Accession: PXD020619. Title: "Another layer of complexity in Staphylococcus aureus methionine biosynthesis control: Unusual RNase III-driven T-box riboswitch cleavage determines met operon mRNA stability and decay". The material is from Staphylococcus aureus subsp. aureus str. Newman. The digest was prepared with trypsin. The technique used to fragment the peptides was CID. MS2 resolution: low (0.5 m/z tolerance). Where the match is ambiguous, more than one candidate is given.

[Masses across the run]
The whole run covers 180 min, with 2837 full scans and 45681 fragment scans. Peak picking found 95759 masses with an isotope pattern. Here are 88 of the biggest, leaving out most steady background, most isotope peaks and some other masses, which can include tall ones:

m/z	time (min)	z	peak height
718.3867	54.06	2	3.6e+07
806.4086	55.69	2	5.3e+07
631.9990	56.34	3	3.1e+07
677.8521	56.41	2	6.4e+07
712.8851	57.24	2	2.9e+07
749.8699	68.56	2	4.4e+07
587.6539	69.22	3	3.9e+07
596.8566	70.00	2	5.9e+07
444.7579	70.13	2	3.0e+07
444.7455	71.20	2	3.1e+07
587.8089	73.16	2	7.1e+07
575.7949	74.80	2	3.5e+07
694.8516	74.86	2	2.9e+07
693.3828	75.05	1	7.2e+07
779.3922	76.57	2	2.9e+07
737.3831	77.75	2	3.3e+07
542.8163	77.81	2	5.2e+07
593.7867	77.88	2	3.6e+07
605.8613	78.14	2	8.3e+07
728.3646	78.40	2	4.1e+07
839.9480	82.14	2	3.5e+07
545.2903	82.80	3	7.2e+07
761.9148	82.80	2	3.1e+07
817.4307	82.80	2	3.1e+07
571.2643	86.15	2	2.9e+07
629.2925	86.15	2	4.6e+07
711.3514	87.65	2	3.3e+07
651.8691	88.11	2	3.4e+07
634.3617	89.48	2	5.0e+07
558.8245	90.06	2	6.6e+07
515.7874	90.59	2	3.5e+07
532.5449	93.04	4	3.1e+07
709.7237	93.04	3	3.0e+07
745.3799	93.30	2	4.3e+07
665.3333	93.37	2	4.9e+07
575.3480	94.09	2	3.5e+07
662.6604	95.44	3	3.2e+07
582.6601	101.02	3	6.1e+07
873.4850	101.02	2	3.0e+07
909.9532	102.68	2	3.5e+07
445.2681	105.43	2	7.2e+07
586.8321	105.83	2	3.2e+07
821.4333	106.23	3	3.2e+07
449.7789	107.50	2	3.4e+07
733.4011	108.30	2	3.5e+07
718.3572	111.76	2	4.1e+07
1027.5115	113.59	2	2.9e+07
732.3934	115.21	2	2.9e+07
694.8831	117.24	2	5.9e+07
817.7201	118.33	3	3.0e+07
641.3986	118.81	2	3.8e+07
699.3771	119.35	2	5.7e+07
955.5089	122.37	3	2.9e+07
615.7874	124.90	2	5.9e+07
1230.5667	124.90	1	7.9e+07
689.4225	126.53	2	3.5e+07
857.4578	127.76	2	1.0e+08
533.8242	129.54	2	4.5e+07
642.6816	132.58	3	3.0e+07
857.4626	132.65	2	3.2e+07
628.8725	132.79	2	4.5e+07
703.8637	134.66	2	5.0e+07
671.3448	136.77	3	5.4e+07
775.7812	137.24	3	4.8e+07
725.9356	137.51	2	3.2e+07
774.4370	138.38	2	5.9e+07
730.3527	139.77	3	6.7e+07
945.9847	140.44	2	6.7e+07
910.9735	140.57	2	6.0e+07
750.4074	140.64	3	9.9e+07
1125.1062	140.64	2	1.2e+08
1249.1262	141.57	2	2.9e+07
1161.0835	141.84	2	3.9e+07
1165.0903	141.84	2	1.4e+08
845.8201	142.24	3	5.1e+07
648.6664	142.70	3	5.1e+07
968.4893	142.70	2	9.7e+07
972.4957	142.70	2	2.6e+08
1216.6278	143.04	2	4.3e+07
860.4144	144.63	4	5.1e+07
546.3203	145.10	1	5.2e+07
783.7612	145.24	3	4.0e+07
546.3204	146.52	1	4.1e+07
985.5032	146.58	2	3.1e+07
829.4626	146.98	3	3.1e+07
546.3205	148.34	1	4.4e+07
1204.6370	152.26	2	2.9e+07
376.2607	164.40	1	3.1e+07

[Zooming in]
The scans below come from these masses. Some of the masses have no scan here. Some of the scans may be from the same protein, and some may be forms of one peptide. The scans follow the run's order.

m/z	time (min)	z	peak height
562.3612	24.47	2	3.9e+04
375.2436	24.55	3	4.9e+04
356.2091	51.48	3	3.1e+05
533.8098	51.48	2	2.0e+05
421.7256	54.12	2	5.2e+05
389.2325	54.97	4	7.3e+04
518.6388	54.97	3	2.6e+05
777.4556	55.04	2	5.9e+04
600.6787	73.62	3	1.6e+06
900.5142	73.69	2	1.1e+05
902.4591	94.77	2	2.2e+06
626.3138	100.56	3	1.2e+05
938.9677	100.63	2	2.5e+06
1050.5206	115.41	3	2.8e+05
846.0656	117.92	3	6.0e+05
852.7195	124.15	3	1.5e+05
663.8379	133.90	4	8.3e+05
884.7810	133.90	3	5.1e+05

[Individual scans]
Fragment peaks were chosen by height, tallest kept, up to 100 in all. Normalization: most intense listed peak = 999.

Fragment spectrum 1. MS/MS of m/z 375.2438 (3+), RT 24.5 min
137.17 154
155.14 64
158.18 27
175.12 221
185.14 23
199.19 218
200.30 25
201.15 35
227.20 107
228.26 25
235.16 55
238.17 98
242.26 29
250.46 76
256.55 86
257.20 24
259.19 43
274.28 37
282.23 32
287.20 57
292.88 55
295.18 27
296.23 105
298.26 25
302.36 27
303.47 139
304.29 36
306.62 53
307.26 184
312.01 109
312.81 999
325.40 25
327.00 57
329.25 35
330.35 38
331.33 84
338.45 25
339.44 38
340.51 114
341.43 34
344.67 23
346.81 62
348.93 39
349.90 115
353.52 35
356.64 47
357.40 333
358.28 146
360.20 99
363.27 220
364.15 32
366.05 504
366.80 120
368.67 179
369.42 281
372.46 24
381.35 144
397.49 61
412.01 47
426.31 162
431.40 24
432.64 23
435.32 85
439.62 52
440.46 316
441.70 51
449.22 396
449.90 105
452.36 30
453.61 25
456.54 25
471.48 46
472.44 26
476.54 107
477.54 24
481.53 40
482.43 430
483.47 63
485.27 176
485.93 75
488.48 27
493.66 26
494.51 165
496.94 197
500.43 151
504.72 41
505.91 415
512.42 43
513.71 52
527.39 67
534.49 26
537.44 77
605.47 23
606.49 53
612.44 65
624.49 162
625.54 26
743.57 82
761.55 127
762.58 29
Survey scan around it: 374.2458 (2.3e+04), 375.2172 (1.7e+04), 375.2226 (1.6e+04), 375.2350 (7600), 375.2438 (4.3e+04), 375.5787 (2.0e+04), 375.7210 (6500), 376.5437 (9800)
Peaks accounted for: [(155.14, "y1 +K[Label:13C(6)15N(2)]"), (242.26, "y2 +S"), (426.31, "y4 +IA"), (527.39, "y5 +T"), (624.49, "y6 +P"), (312.81, "y6++"), (761.55, "y7 +H"), (381.35, "y7++"), (449.22, "y8++ +K[Label:13C(6)15N(2)]"), (505.91, "y9++ +L"), (227.20, "b2 +LL"), (363.27, "b3 +K[Label:13C(6)15N(2)]"), (500.43, "b4 +H"), (349.90, "b6++ +PT"), (485.27, "b9++ +IAS"), (137.17, "y1-H2O"), (296.23, "y3-NH3"), (440.46, "y8-H2O++"), (482.43, "b4-H2O"), (476.54, "b9-H2O++"), (199.19, "a2"), (369.42, "p-H2O+++"), (364.15, "b3 iso1"), (483.47, "b4-H2O iso1"), (625.54, "y6 iso1"), (762.58, "y7 iso1")]
Interpretation: LLK[Label:13C(6)15N(2)]HPTIASK[Label:13C(6)15N(2)]
How sure: almost certain, 99%

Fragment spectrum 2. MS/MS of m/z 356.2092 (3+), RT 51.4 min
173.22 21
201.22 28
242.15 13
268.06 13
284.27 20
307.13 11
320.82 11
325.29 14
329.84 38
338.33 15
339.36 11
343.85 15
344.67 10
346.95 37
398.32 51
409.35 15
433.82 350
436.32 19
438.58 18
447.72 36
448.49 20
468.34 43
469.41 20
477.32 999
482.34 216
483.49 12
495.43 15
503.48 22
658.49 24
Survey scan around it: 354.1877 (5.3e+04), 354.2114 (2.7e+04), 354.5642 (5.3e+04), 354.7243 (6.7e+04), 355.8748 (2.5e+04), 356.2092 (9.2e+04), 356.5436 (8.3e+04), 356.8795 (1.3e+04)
Peaks accounted for: [(495.43, "y5"), (658.49, "y6 +Y"), (329.84, "y6++"), (398.32, "y7++ +H"), (433.82, "y8++ +A"), (477.32, "y9++ +S"), (201.22, "b2 +LS"), (468.34, "y9-H2O++"), (173.22, "a2")]
Interpretation: LSAHYGLGLK[Label:13C(6)15N(2)]
How sure: almost certain, 99%

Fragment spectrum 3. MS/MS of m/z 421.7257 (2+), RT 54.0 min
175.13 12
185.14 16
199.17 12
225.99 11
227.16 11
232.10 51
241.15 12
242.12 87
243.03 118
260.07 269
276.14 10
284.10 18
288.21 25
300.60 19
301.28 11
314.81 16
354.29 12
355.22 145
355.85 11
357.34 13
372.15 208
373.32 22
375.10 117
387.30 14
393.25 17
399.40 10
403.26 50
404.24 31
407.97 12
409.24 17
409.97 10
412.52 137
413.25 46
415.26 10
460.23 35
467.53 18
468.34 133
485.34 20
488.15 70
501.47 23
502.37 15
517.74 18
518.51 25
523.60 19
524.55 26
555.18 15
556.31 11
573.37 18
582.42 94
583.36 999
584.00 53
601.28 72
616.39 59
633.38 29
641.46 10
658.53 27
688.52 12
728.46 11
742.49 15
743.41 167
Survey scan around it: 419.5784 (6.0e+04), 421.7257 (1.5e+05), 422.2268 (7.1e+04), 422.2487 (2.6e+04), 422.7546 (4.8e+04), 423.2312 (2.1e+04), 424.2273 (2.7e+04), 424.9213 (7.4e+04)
Peaks accounted for: [(355.22, "y3 +LGR[Label:13C(6)15N(4)]"), (468.34, "y4 +I"), (583.36, "y5 +D"), (743.41, "y6 +C[Carbamidomethyl]"), (372.15, "y6++"), (260.07, "b2 +VC[Carbamidomethyl]"), (375.10, "b3 +D"), (488.15, "b4 +I"), (601.28, "b5 +L"), (243.03, "b2-NH3"), (232.10, "a2"), (460.23, "a4"), (242.12, "y2 or b2-H2O"), (412.52, "p-H2O++")]
Interpretation: VC[Carbamidomethyl]DILGR[Label:13C(6)15N(4)]
How sure: almost certain, 99%

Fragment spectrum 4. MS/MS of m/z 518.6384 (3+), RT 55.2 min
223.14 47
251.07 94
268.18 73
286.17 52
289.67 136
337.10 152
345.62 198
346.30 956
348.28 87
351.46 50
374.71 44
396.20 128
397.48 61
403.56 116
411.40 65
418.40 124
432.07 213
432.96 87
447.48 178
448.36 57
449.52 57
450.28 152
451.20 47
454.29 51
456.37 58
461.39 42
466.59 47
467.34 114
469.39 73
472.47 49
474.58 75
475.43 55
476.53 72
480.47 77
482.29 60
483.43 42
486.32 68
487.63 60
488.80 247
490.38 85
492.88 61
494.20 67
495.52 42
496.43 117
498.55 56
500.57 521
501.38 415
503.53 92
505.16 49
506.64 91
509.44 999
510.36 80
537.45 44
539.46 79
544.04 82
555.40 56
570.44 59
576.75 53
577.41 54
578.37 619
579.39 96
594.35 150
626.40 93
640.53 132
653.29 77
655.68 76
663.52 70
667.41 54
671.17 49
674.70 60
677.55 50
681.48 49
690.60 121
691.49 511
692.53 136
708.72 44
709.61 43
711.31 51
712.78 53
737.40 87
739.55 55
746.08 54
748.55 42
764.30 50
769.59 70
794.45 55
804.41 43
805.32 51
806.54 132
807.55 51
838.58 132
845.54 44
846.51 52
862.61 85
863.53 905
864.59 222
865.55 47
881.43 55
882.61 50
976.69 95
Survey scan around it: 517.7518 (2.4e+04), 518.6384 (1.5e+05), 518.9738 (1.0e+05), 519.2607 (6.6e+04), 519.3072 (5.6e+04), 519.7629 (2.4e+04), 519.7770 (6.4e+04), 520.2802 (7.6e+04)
Peaks accounted for: [(348.28, "y3 +GK[Label:13C(6)15N(2)]K[Label:13C(6)15N(2)]"), (447.48, "y4 +V"), (594.35, "y5 +F"), (806.54, "y7 +DP"), (976.69, "y9 +IG"), (488.80, "y9++"), (450.28, "b4"), (578.37, "b5 +Q"), (289.67, "b5++"), (748.55, "b7 +IG"), (374.71, "b7++"), (577.41, "y5-NH3"), (544.04, "y10-H2O++"), (346.30, "b6++ or y6++"), (691.49, "y6 or b6"), (863.53, "y8 or b8"), (448.36, "y4 iso1"), (451.20, "b4 iso1"), (579.39, "b5 iso1"), (807.55, "y7 iso1")]
Interpretation: R[Label:13C(6)15N(4)]PSVQIGDPFVGK[Label:13C(6)15N(2)]K[Label:13C(6)15N(2)]
How sure: almost certain, 99%

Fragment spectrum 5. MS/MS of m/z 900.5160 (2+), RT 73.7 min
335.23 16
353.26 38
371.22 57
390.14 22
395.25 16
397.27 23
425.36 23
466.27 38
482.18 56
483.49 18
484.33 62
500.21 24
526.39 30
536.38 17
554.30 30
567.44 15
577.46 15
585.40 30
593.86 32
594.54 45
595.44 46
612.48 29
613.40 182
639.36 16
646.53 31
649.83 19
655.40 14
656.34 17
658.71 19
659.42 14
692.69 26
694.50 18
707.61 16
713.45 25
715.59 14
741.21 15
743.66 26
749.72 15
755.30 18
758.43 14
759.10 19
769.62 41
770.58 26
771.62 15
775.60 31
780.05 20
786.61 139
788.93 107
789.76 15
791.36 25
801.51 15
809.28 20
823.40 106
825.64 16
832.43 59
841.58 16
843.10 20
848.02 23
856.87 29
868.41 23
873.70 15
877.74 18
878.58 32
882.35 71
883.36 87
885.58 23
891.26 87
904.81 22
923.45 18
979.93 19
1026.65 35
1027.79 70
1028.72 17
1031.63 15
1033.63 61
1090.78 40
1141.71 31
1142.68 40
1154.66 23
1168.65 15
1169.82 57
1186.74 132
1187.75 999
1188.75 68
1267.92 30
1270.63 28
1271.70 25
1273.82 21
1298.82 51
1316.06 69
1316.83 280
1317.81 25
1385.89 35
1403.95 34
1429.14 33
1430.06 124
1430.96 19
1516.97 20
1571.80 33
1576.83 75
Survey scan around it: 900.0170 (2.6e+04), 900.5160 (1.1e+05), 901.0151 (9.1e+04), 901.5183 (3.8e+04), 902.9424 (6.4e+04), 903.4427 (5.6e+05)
Peaks accounted for: [(397.27, "y3 +LEK[Label:13C(6)15N(2)]"), (646.53, "y5 +IK[Label:13C(6)15N(2)]"), (775.60, "y6 +E"), (1090.78, "y9 +SVE"), (1187.75, "y10 +P"), (594.54, "y10++"), (1316.83, "y11 +E"), (1430.06, "y12 +I"), (1576.83, "y13 +F"), (788.93, "y13++"), (371.22, "b3 +SK[Label:13C(6)15N(2)]F"), (484.33, "b4 +I"), (613.40, "b5 +E"), (1154.66, "b10"), (1403.95, "b12 +IK[Label:13C(6)15N(2)]"), (1516.97, "b13 +L"), (823.40, "b14++ +E"), (1169.82, "y10-H2O"), (1298.82, "y11-H2O"), (353.26, "b3-H2O"), (466.27, "b4-H2O"), (595.44, "b5-H2O"), (878.58, "b8-H2O"), (1385.89, "b12-H2O"), (891.26, "p-H2O++"), (1188.75, "y10 iso1"), (1317.81, "y11 iso1"), (1430.96, "y12 iso1")]
Interpretation: SK[Label:13C(6)15N(2)]FIEPSVEEIK[Label:13C(6)15N(2)]LEK[Label:13C(6)15N(2)]
How sure: almost certain, 99%

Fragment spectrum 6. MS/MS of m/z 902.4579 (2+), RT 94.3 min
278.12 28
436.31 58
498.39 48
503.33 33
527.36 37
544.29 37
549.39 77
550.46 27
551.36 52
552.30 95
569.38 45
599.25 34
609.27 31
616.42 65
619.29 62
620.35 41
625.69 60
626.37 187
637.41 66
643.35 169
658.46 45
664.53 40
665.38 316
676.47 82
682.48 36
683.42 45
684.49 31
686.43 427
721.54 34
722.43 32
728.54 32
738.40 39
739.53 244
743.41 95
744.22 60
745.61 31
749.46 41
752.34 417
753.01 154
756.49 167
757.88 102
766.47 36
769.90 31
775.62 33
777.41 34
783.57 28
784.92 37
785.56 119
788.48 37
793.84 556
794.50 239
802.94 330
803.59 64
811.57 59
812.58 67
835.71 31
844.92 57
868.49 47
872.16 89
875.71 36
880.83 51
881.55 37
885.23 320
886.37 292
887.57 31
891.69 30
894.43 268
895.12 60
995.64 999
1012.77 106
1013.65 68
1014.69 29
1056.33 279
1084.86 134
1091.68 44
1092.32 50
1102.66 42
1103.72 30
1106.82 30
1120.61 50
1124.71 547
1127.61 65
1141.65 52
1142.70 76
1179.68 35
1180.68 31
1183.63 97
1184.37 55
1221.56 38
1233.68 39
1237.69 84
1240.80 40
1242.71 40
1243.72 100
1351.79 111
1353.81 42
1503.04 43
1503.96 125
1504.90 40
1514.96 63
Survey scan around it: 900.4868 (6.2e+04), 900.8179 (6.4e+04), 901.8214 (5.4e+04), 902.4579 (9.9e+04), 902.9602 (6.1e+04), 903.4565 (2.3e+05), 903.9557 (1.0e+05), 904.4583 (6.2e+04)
Peaks accounted for: [(569.38, "y5"), (683.42, "y6 +N"), (812.58, "y7 +E"), (1012.77, "y9 +IS"), (1141.65, "y10 +E"), (1242.71, "y11 +T"), (752.34, "y13++ +PY"), (551.36, "y5-H2O"), (552.30, "y5-NH3"), (665.38, "y6-H2O"), (794.50, "y7-H2O"), (881.55, "y8-H2O"), (544.29, "b5-H2O"), (894.43, "p-NH3++"), (1013.65, "y9 iso1")]
Interpretation: VTTPYTEISENVSDIK[Label:13C(6)15N(2)]
How sure: less likely, 30%

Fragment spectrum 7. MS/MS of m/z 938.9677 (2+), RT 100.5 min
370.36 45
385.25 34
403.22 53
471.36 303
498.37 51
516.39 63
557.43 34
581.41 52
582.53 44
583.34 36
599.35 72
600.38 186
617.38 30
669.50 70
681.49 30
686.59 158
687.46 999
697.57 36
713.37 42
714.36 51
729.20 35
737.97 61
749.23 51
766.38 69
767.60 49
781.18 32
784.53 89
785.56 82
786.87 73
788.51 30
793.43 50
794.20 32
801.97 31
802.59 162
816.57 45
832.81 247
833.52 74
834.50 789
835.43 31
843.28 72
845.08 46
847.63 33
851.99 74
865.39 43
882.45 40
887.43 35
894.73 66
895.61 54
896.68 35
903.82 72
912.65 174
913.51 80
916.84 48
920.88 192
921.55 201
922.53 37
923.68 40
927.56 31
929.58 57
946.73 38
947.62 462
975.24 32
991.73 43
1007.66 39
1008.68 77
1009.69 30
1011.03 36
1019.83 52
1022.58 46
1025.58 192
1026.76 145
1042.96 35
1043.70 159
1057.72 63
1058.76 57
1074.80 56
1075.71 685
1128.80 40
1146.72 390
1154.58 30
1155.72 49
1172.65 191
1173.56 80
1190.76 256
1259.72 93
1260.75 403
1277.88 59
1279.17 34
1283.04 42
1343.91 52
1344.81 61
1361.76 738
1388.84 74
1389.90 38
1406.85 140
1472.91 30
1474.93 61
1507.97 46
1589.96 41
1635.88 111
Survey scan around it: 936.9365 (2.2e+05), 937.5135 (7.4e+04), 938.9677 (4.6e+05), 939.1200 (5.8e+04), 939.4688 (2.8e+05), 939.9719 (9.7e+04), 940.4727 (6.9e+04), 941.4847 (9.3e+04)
Peaks accounted for: [(370.36, "y3 +QGR[Label:13C(6)15N(4)]"), (471.36, "y4 +T"), (600.38, "y5 +E"), (687.46, "y6 +S"), (834.50, "y7 +F"), (947.62, "y8 +L"), (1075.71, "y9 +Q"), (1146.72, "y10 +A"), (1260.75, "y11 +N"), (1361.76, "y12 +T"), (681.49, "y12++"), (1474.93, "y13 +I"), (737.97, "y13++"), (1589.96, "y14 +D"), (403.22, "b4"), (516.39, "b5 +I"), (617.38, "b6 +T"), (802.59, "b8 +NA"), (1043.70, "b10 +QL"), (1190.76, "b11 +F"), (1277.88, "b12 +S"), (1406.85, "b13 +E"), (1507.97, "b14 +T"), (1635.88, "b15 +Q"), (669.50, "y6-H2O"), (816.57, "y7-H2O"), (929.58, "y8-H2O"), (1057.72, "y9-H2O"), (1344.81, "y12-NH3"), (385.25, "b4-H2O"), (498.37, "b5-H2O"), (599.35, "b6-H2O"), (714.36, "b7-NH3"), (784.53, "b8-H2O"), (912.65, "b9-H2O"), (1025.58, "b10-H2O"), (1172.65, "b11-H2O"), (1259.72, "b12-H2O"), (1388.84, "b13-H2O"), (835.43, "y7 iso1"), (1026.76, "b10-H2O iso1"), (1173.56, "b11-H2O iso1")]
Interpretation: SSIDITNAQLFSETQGR[Label:13C(6)15N(4)]
How sure: almost certain, 99%

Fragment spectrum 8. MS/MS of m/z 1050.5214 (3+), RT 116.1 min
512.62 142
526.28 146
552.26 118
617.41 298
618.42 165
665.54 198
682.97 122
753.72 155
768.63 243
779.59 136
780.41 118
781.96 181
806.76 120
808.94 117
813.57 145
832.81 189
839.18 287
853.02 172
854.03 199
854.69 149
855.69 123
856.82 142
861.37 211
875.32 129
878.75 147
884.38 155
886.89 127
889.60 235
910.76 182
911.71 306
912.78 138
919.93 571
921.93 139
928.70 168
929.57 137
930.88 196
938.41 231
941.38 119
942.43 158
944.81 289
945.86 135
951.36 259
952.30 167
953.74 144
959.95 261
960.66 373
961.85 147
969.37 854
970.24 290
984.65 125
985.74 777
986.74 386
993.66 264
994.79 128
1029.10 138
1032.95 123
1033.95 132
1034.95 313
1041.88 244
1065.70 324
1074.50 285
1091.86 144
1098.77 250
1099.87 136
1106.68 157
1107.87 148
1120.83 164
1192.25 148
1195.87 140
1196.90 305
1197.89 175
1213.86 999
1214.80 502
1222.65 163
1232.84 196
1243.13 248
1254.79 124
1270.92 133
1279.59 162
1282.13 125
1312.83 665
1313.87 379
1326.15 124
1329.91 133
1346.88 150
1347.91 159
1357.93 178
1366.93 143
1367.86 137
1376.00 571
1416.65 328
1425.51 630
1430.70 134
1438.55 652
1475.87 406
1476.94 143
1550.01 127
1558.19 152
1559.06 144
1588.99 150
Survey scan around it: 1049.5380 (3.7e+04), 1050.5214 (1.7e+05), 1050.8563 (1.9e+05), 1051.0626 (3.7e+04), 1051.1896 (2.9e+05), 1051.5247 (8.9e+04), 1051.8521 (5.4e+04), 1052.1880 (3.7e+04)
Peaks accounted for: [(813.57, "y7"), (928.70, "y8 +D"), (985.74, "y9 +G"), (1098.77, "y10 +I"), (1213.86, "y11 +D"), (1312.83, "y12 +V"), (1034.95, "y21++"), (919.93, "b19++"), (1065.70, "b10-NH3"), (910.76, "b19-H2O++ or y8-H2O"), (969.37, "y20++ or b20++"), (986.74, "y9 iso1"), (1099.87, "y10 iso1"), (1214.80, "y11 iso1"), (1313.87, "y12 iso1")]
Interpretation: QFPTSGDHVLMGPGEGAGVVDIGDNQAVVFK[Label:13C(6)15N(2)]
How sure: highly likely, 85%

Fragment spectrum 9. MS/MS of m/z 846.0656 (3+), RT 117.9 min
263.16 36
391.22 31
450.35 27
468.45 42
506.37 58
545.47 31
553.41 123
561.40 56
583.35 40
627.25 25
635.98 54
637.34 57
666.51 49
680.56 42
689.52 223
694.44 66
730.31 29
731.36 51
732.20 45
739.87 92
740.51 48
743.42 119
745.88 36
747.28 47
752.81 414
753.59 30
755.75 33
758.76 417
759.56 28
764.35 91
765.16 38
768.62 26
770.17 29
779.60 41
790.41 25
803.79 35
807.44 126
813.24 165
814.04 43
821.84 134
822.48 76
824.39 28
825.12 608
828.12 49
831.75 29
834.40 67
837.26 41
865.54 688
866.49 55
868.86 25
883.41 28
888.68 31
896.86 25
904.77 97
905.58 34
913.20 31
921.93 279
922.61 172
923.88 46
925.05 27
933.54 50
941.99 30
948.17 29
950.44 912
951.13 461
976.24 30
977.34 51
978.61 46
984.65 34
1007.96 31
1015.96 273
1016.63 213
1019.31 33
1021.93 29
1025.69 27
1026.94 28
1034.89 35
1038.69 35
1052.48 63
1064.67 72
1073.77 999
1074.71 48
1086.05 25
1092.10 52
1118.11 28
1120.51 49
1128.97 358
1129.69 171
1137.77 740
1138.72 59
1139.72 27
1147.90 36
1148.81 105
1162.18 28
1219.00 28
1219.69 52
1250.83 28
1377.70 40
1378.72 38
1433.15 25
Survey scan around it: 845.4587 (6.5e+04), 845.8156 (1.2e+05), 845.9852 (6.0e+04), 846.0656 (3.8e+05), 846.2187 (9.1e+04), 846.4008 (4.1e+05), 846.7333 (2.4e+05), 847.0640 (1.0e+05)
Relative to scan 3, the neutral mass is about 1693.74 Da heavier. Shared peaks include that scan's y4, y5 and y6.
Peaks accounted for: [(468.45, "y4"), (583.35, "y5 +D"), (743.42, "y6 +C[Carbamidomethyl]"), (978.61, "y8 +K[Label:13C(6)15N(2)]V"), (635.98, "y10++ +YE"), (764.35, "y12++ +QE"), (821.84, "y13++ +D"), (865.54, "y14++ +S"), (921.93, "y15++ +L"), (950.44, "y16++ +G"), (1015.96, "y17++ +M"), (1073.77, "y18++ +D"), (1137.77, "y19++ +Q"), (758.76, "y19+++"), (263.16, "b2 +VY"), (391.22, "b3 +Q"), (506.37, "b4 +D"), (637.34, "b5 +M"), (694.44, "b6 +G"), (807.44, "b7 +L"), (790.41, "b7-NH3"), (813.24, "y20+++ or y13-H2O++")]
Interpretation: VYQDMGLSDQEYEK[Label:13C(6)15N(2)]VC[Carbamidomethyl]DILGR[Label:13C(6)15N(4)]
How sure: almost certain, 99%

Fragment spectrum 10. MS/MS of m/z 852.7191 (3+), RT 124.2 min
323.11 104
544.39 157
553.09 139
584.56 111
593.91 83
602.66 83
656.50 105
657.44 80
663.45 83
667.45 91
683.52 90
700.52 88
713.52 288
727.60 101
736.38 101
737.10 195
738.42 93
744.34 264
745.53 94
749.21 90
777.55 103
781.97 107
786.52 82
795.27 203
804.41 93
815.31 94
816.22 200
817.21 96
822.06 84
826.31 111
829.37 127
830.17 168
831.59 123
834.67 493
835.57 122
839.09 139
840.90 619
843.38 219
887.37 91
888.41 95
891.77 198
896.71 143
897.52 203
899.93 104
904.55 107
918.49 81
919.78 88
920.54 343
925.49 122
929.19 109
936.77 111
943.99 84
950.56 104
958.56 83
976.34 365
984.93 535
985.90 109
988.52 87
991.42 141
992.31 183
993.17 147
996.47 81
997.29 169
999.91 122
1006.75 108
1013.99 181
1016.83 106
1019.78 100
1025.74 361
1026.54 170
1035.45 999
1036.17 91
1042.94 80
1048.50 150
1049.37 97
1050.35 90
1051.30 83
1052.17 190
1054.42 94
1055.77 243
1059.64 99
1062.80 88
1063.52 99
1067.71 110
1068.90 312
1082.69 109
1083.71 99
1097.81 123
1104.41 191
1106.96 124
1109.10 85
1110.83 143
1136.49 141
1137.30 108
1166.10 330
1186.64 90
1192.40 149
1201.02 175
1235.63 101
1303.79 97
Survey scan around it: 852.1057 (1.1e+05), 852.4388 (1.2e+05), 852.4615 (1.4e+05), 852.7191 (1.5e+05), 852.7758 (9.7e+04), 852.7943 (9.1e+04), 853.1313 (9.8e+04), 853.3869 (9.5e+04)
Peaks accounted for: [(918.49, "y7"), (1104.41, "y8 +W"), (1235.63, "y9 +M"), (920.54, "y15++"), (984.93, "y16++ +E"), (1035.45, "y17++ +T"), (1109.10, "y18++ +F"), (1166.10, "y19++ +N"), (988.52, "b9"), (996.47, "b17++")]
Interpretation: QPNFTETGIFSVMWSEHC[Carbamidomethyl]SYK[Label:13C(6)15N(2)]
How sure: almost certain, 99%

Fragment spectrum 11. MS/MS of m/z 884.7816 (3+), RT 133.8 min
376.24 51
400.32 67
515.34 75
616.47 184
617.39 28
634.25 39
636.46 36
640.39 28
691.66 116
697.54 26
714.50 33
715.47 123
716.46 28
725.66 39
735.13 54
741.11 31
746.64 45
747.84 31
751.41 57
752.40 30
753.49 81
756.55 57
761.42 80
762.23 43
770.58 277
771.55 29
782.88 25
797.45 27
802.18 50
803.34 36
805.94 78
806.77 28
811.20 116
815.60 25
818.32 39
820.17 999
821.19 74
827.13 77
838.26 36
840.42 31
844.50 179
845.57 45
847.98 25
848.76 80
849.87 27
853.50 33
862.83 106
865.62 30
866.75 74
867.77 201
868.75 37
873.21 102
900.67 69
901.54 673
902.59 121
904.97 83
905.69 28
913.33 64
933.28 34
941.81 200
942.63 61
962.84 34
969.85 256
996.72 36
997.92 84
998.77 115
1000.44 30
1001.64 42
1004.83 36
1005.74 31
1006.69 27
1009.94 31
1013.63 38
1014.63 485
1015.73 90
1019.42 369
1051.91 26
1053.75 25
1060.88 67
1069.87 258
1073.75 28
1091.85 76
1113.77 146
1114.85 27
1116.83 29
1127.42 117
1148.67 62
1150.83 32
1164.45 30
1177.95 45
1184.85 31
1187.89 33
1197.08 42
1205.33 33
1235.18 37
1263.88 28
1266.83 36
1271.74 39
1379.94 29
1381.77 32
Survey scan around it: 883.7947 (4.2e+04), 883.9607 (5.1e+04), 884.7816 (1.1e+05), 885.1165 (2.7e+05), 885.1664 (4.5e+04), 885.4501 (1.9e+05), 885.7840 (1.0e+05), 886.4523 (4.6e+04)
Peaks accounted for: [(400.32, "y3 +TNR[Label:13C(6)15N(4)]"), (515.34, "y4 +D"), (616.47, "y5 +T"), (715.47, "y6 +V"), (844.50, "y7 +E"), (901.54, "y8 +G"), (1014.63, "y9 +I"), (1113.77, "y10 +V"), (1271.74, "y12 +SA"), (376.24, "b3 +FLD"), (751.41, "b6 +LFD"), (1266.83, "b10"), (1381.77, "b11 +D"), (691.66, "b11++"), (770.58, "b13++ +SA"), (820.17, "b14++ +V"), (904.97, "b16++ +IG"), (969.85, "b17++ +E"), (1019.42, "b18++ +V"), (1069.87, "b19++ +T"), (1127.42, "b20++ +D"), (761.42, "b13-H2O++"), (811.20, "b14-H2O++"), (867.77, "b15-H2O++"), (617.39, "y5 iso1"), (716.46, "y6 iso1"), (752.40, "b6 iso1"), (845.57, "y7 iso1"), (902.59, "y8 iso1"), (1015.73, "y9 iso1"), (1114.85, "y10 iso1")]
Interpretation: FLDLFDK[Label:13C(6)15N(2)]HELDSAVIGEVTDTNR[Label:13C(6)15N(4)]
How sure: almost certain, 99%

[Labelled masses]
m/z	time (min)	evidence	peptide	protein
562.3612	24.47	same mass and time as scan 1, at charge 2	LLK[Label:13C(6)15N(2)]HPTIASK[Label:13C(6)15N(2)]	purL
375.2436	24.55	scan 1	LLK[Label:13C(6)15N(2)]HPTIASK[Label:13C(6)15N(2)]	purL
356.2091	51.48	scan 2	LSAHYGLGLK[Label:13C(6)15N(2)]	purL
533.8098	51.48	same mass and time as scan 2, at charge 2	LSAHYGLGLK[Label:13C(6)15N(2)]	purL
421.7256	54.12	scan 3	VC[Carbamidomethyl]DILGR[Label:13C(6)15N(4)]	purL
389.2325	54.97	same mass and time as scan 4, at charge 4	R[Label:13C(6)15N(4)]PSVQIGDPFVGK[Label:13C(6)15N(2)]K[Label:13C(6)15N(2)]	purL
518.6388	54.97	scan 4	R[Label:13C(6)15N(4)]PSVQIGDPFVGK[Label:13C(6)15N(2)]K[Label:13C(6)15N(2)]	purL
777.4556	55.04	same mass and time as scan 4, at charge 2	R[Label:13C(6)15N(4)]PSVQIGDPFVGK[Label:13C(6)15N(2)]K[Label:13C(6)15N(2)]	purL
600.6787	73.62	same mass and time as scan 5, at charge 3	SK[Label:13C(6)15N(2)]FIEPSVEEIK[Label:13C(6)15N(2)]LEK[Label:13C(6)15N(2)]	purL
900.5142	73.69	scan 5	SK[Label:13C(6)15N(2)]FIEPSVEEIK[Label:13C(6)15N(2)]LEK[Label:13C(6)15N(2)]	purL
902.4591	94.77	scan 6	VTTPYTEISENVSDIK[Label:13C(6)15N(2)] (only a guess)	purL, if the peptide is right
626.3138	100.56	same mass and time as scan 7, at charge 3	SSIDITNAQLFSETQGR[Label:13C(6)15N(4)]	purL
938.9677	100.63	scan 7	SSIDITNAQLFSETQGR[Label:13C(6)15N(4)]	purL
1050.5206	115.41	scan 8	QFPTSGDHVLMGPGEGAGVVDIGDNQAVVFK[Label:13C(6)15N(2)]	purL
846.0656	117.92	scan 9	VYQDMGLSDQEYEK[Label:13C(6)15N(2)]VC[Carbamidomethyl]DILGR[Label:13C(6)15N(4)]	purL
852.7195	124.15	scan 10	QPNFTETGIFSVMWSEHC[Carbamidomethyl]SYK[Label:13C(6)15N(2)]	purL
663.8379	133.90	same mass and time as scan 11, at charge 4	FLDLFDK[Label:13C(6)15N(2)]HELDSAVIGEVTDTNR[Label:13C(6)15N(4)]	purL
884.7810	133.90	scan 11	FLDLFDK[Label:13C(6)15N(2)]HELDSAVIGEVTDTNR[Label:13C(6)15N(4)]	purL

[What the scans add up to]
- Scans 1, 2, 3, 4, 5, 7, 8, 9, 10 and 11: 10 peptides of Phosphoribosylformylglycinamidine synthase subunit PurL (purL, A6QFS7). These scans cover residues 2-58, 66-96, 241-254, 334-356, 409-418 and 643-669 of its 729 residues. Scan 6 may belong here too.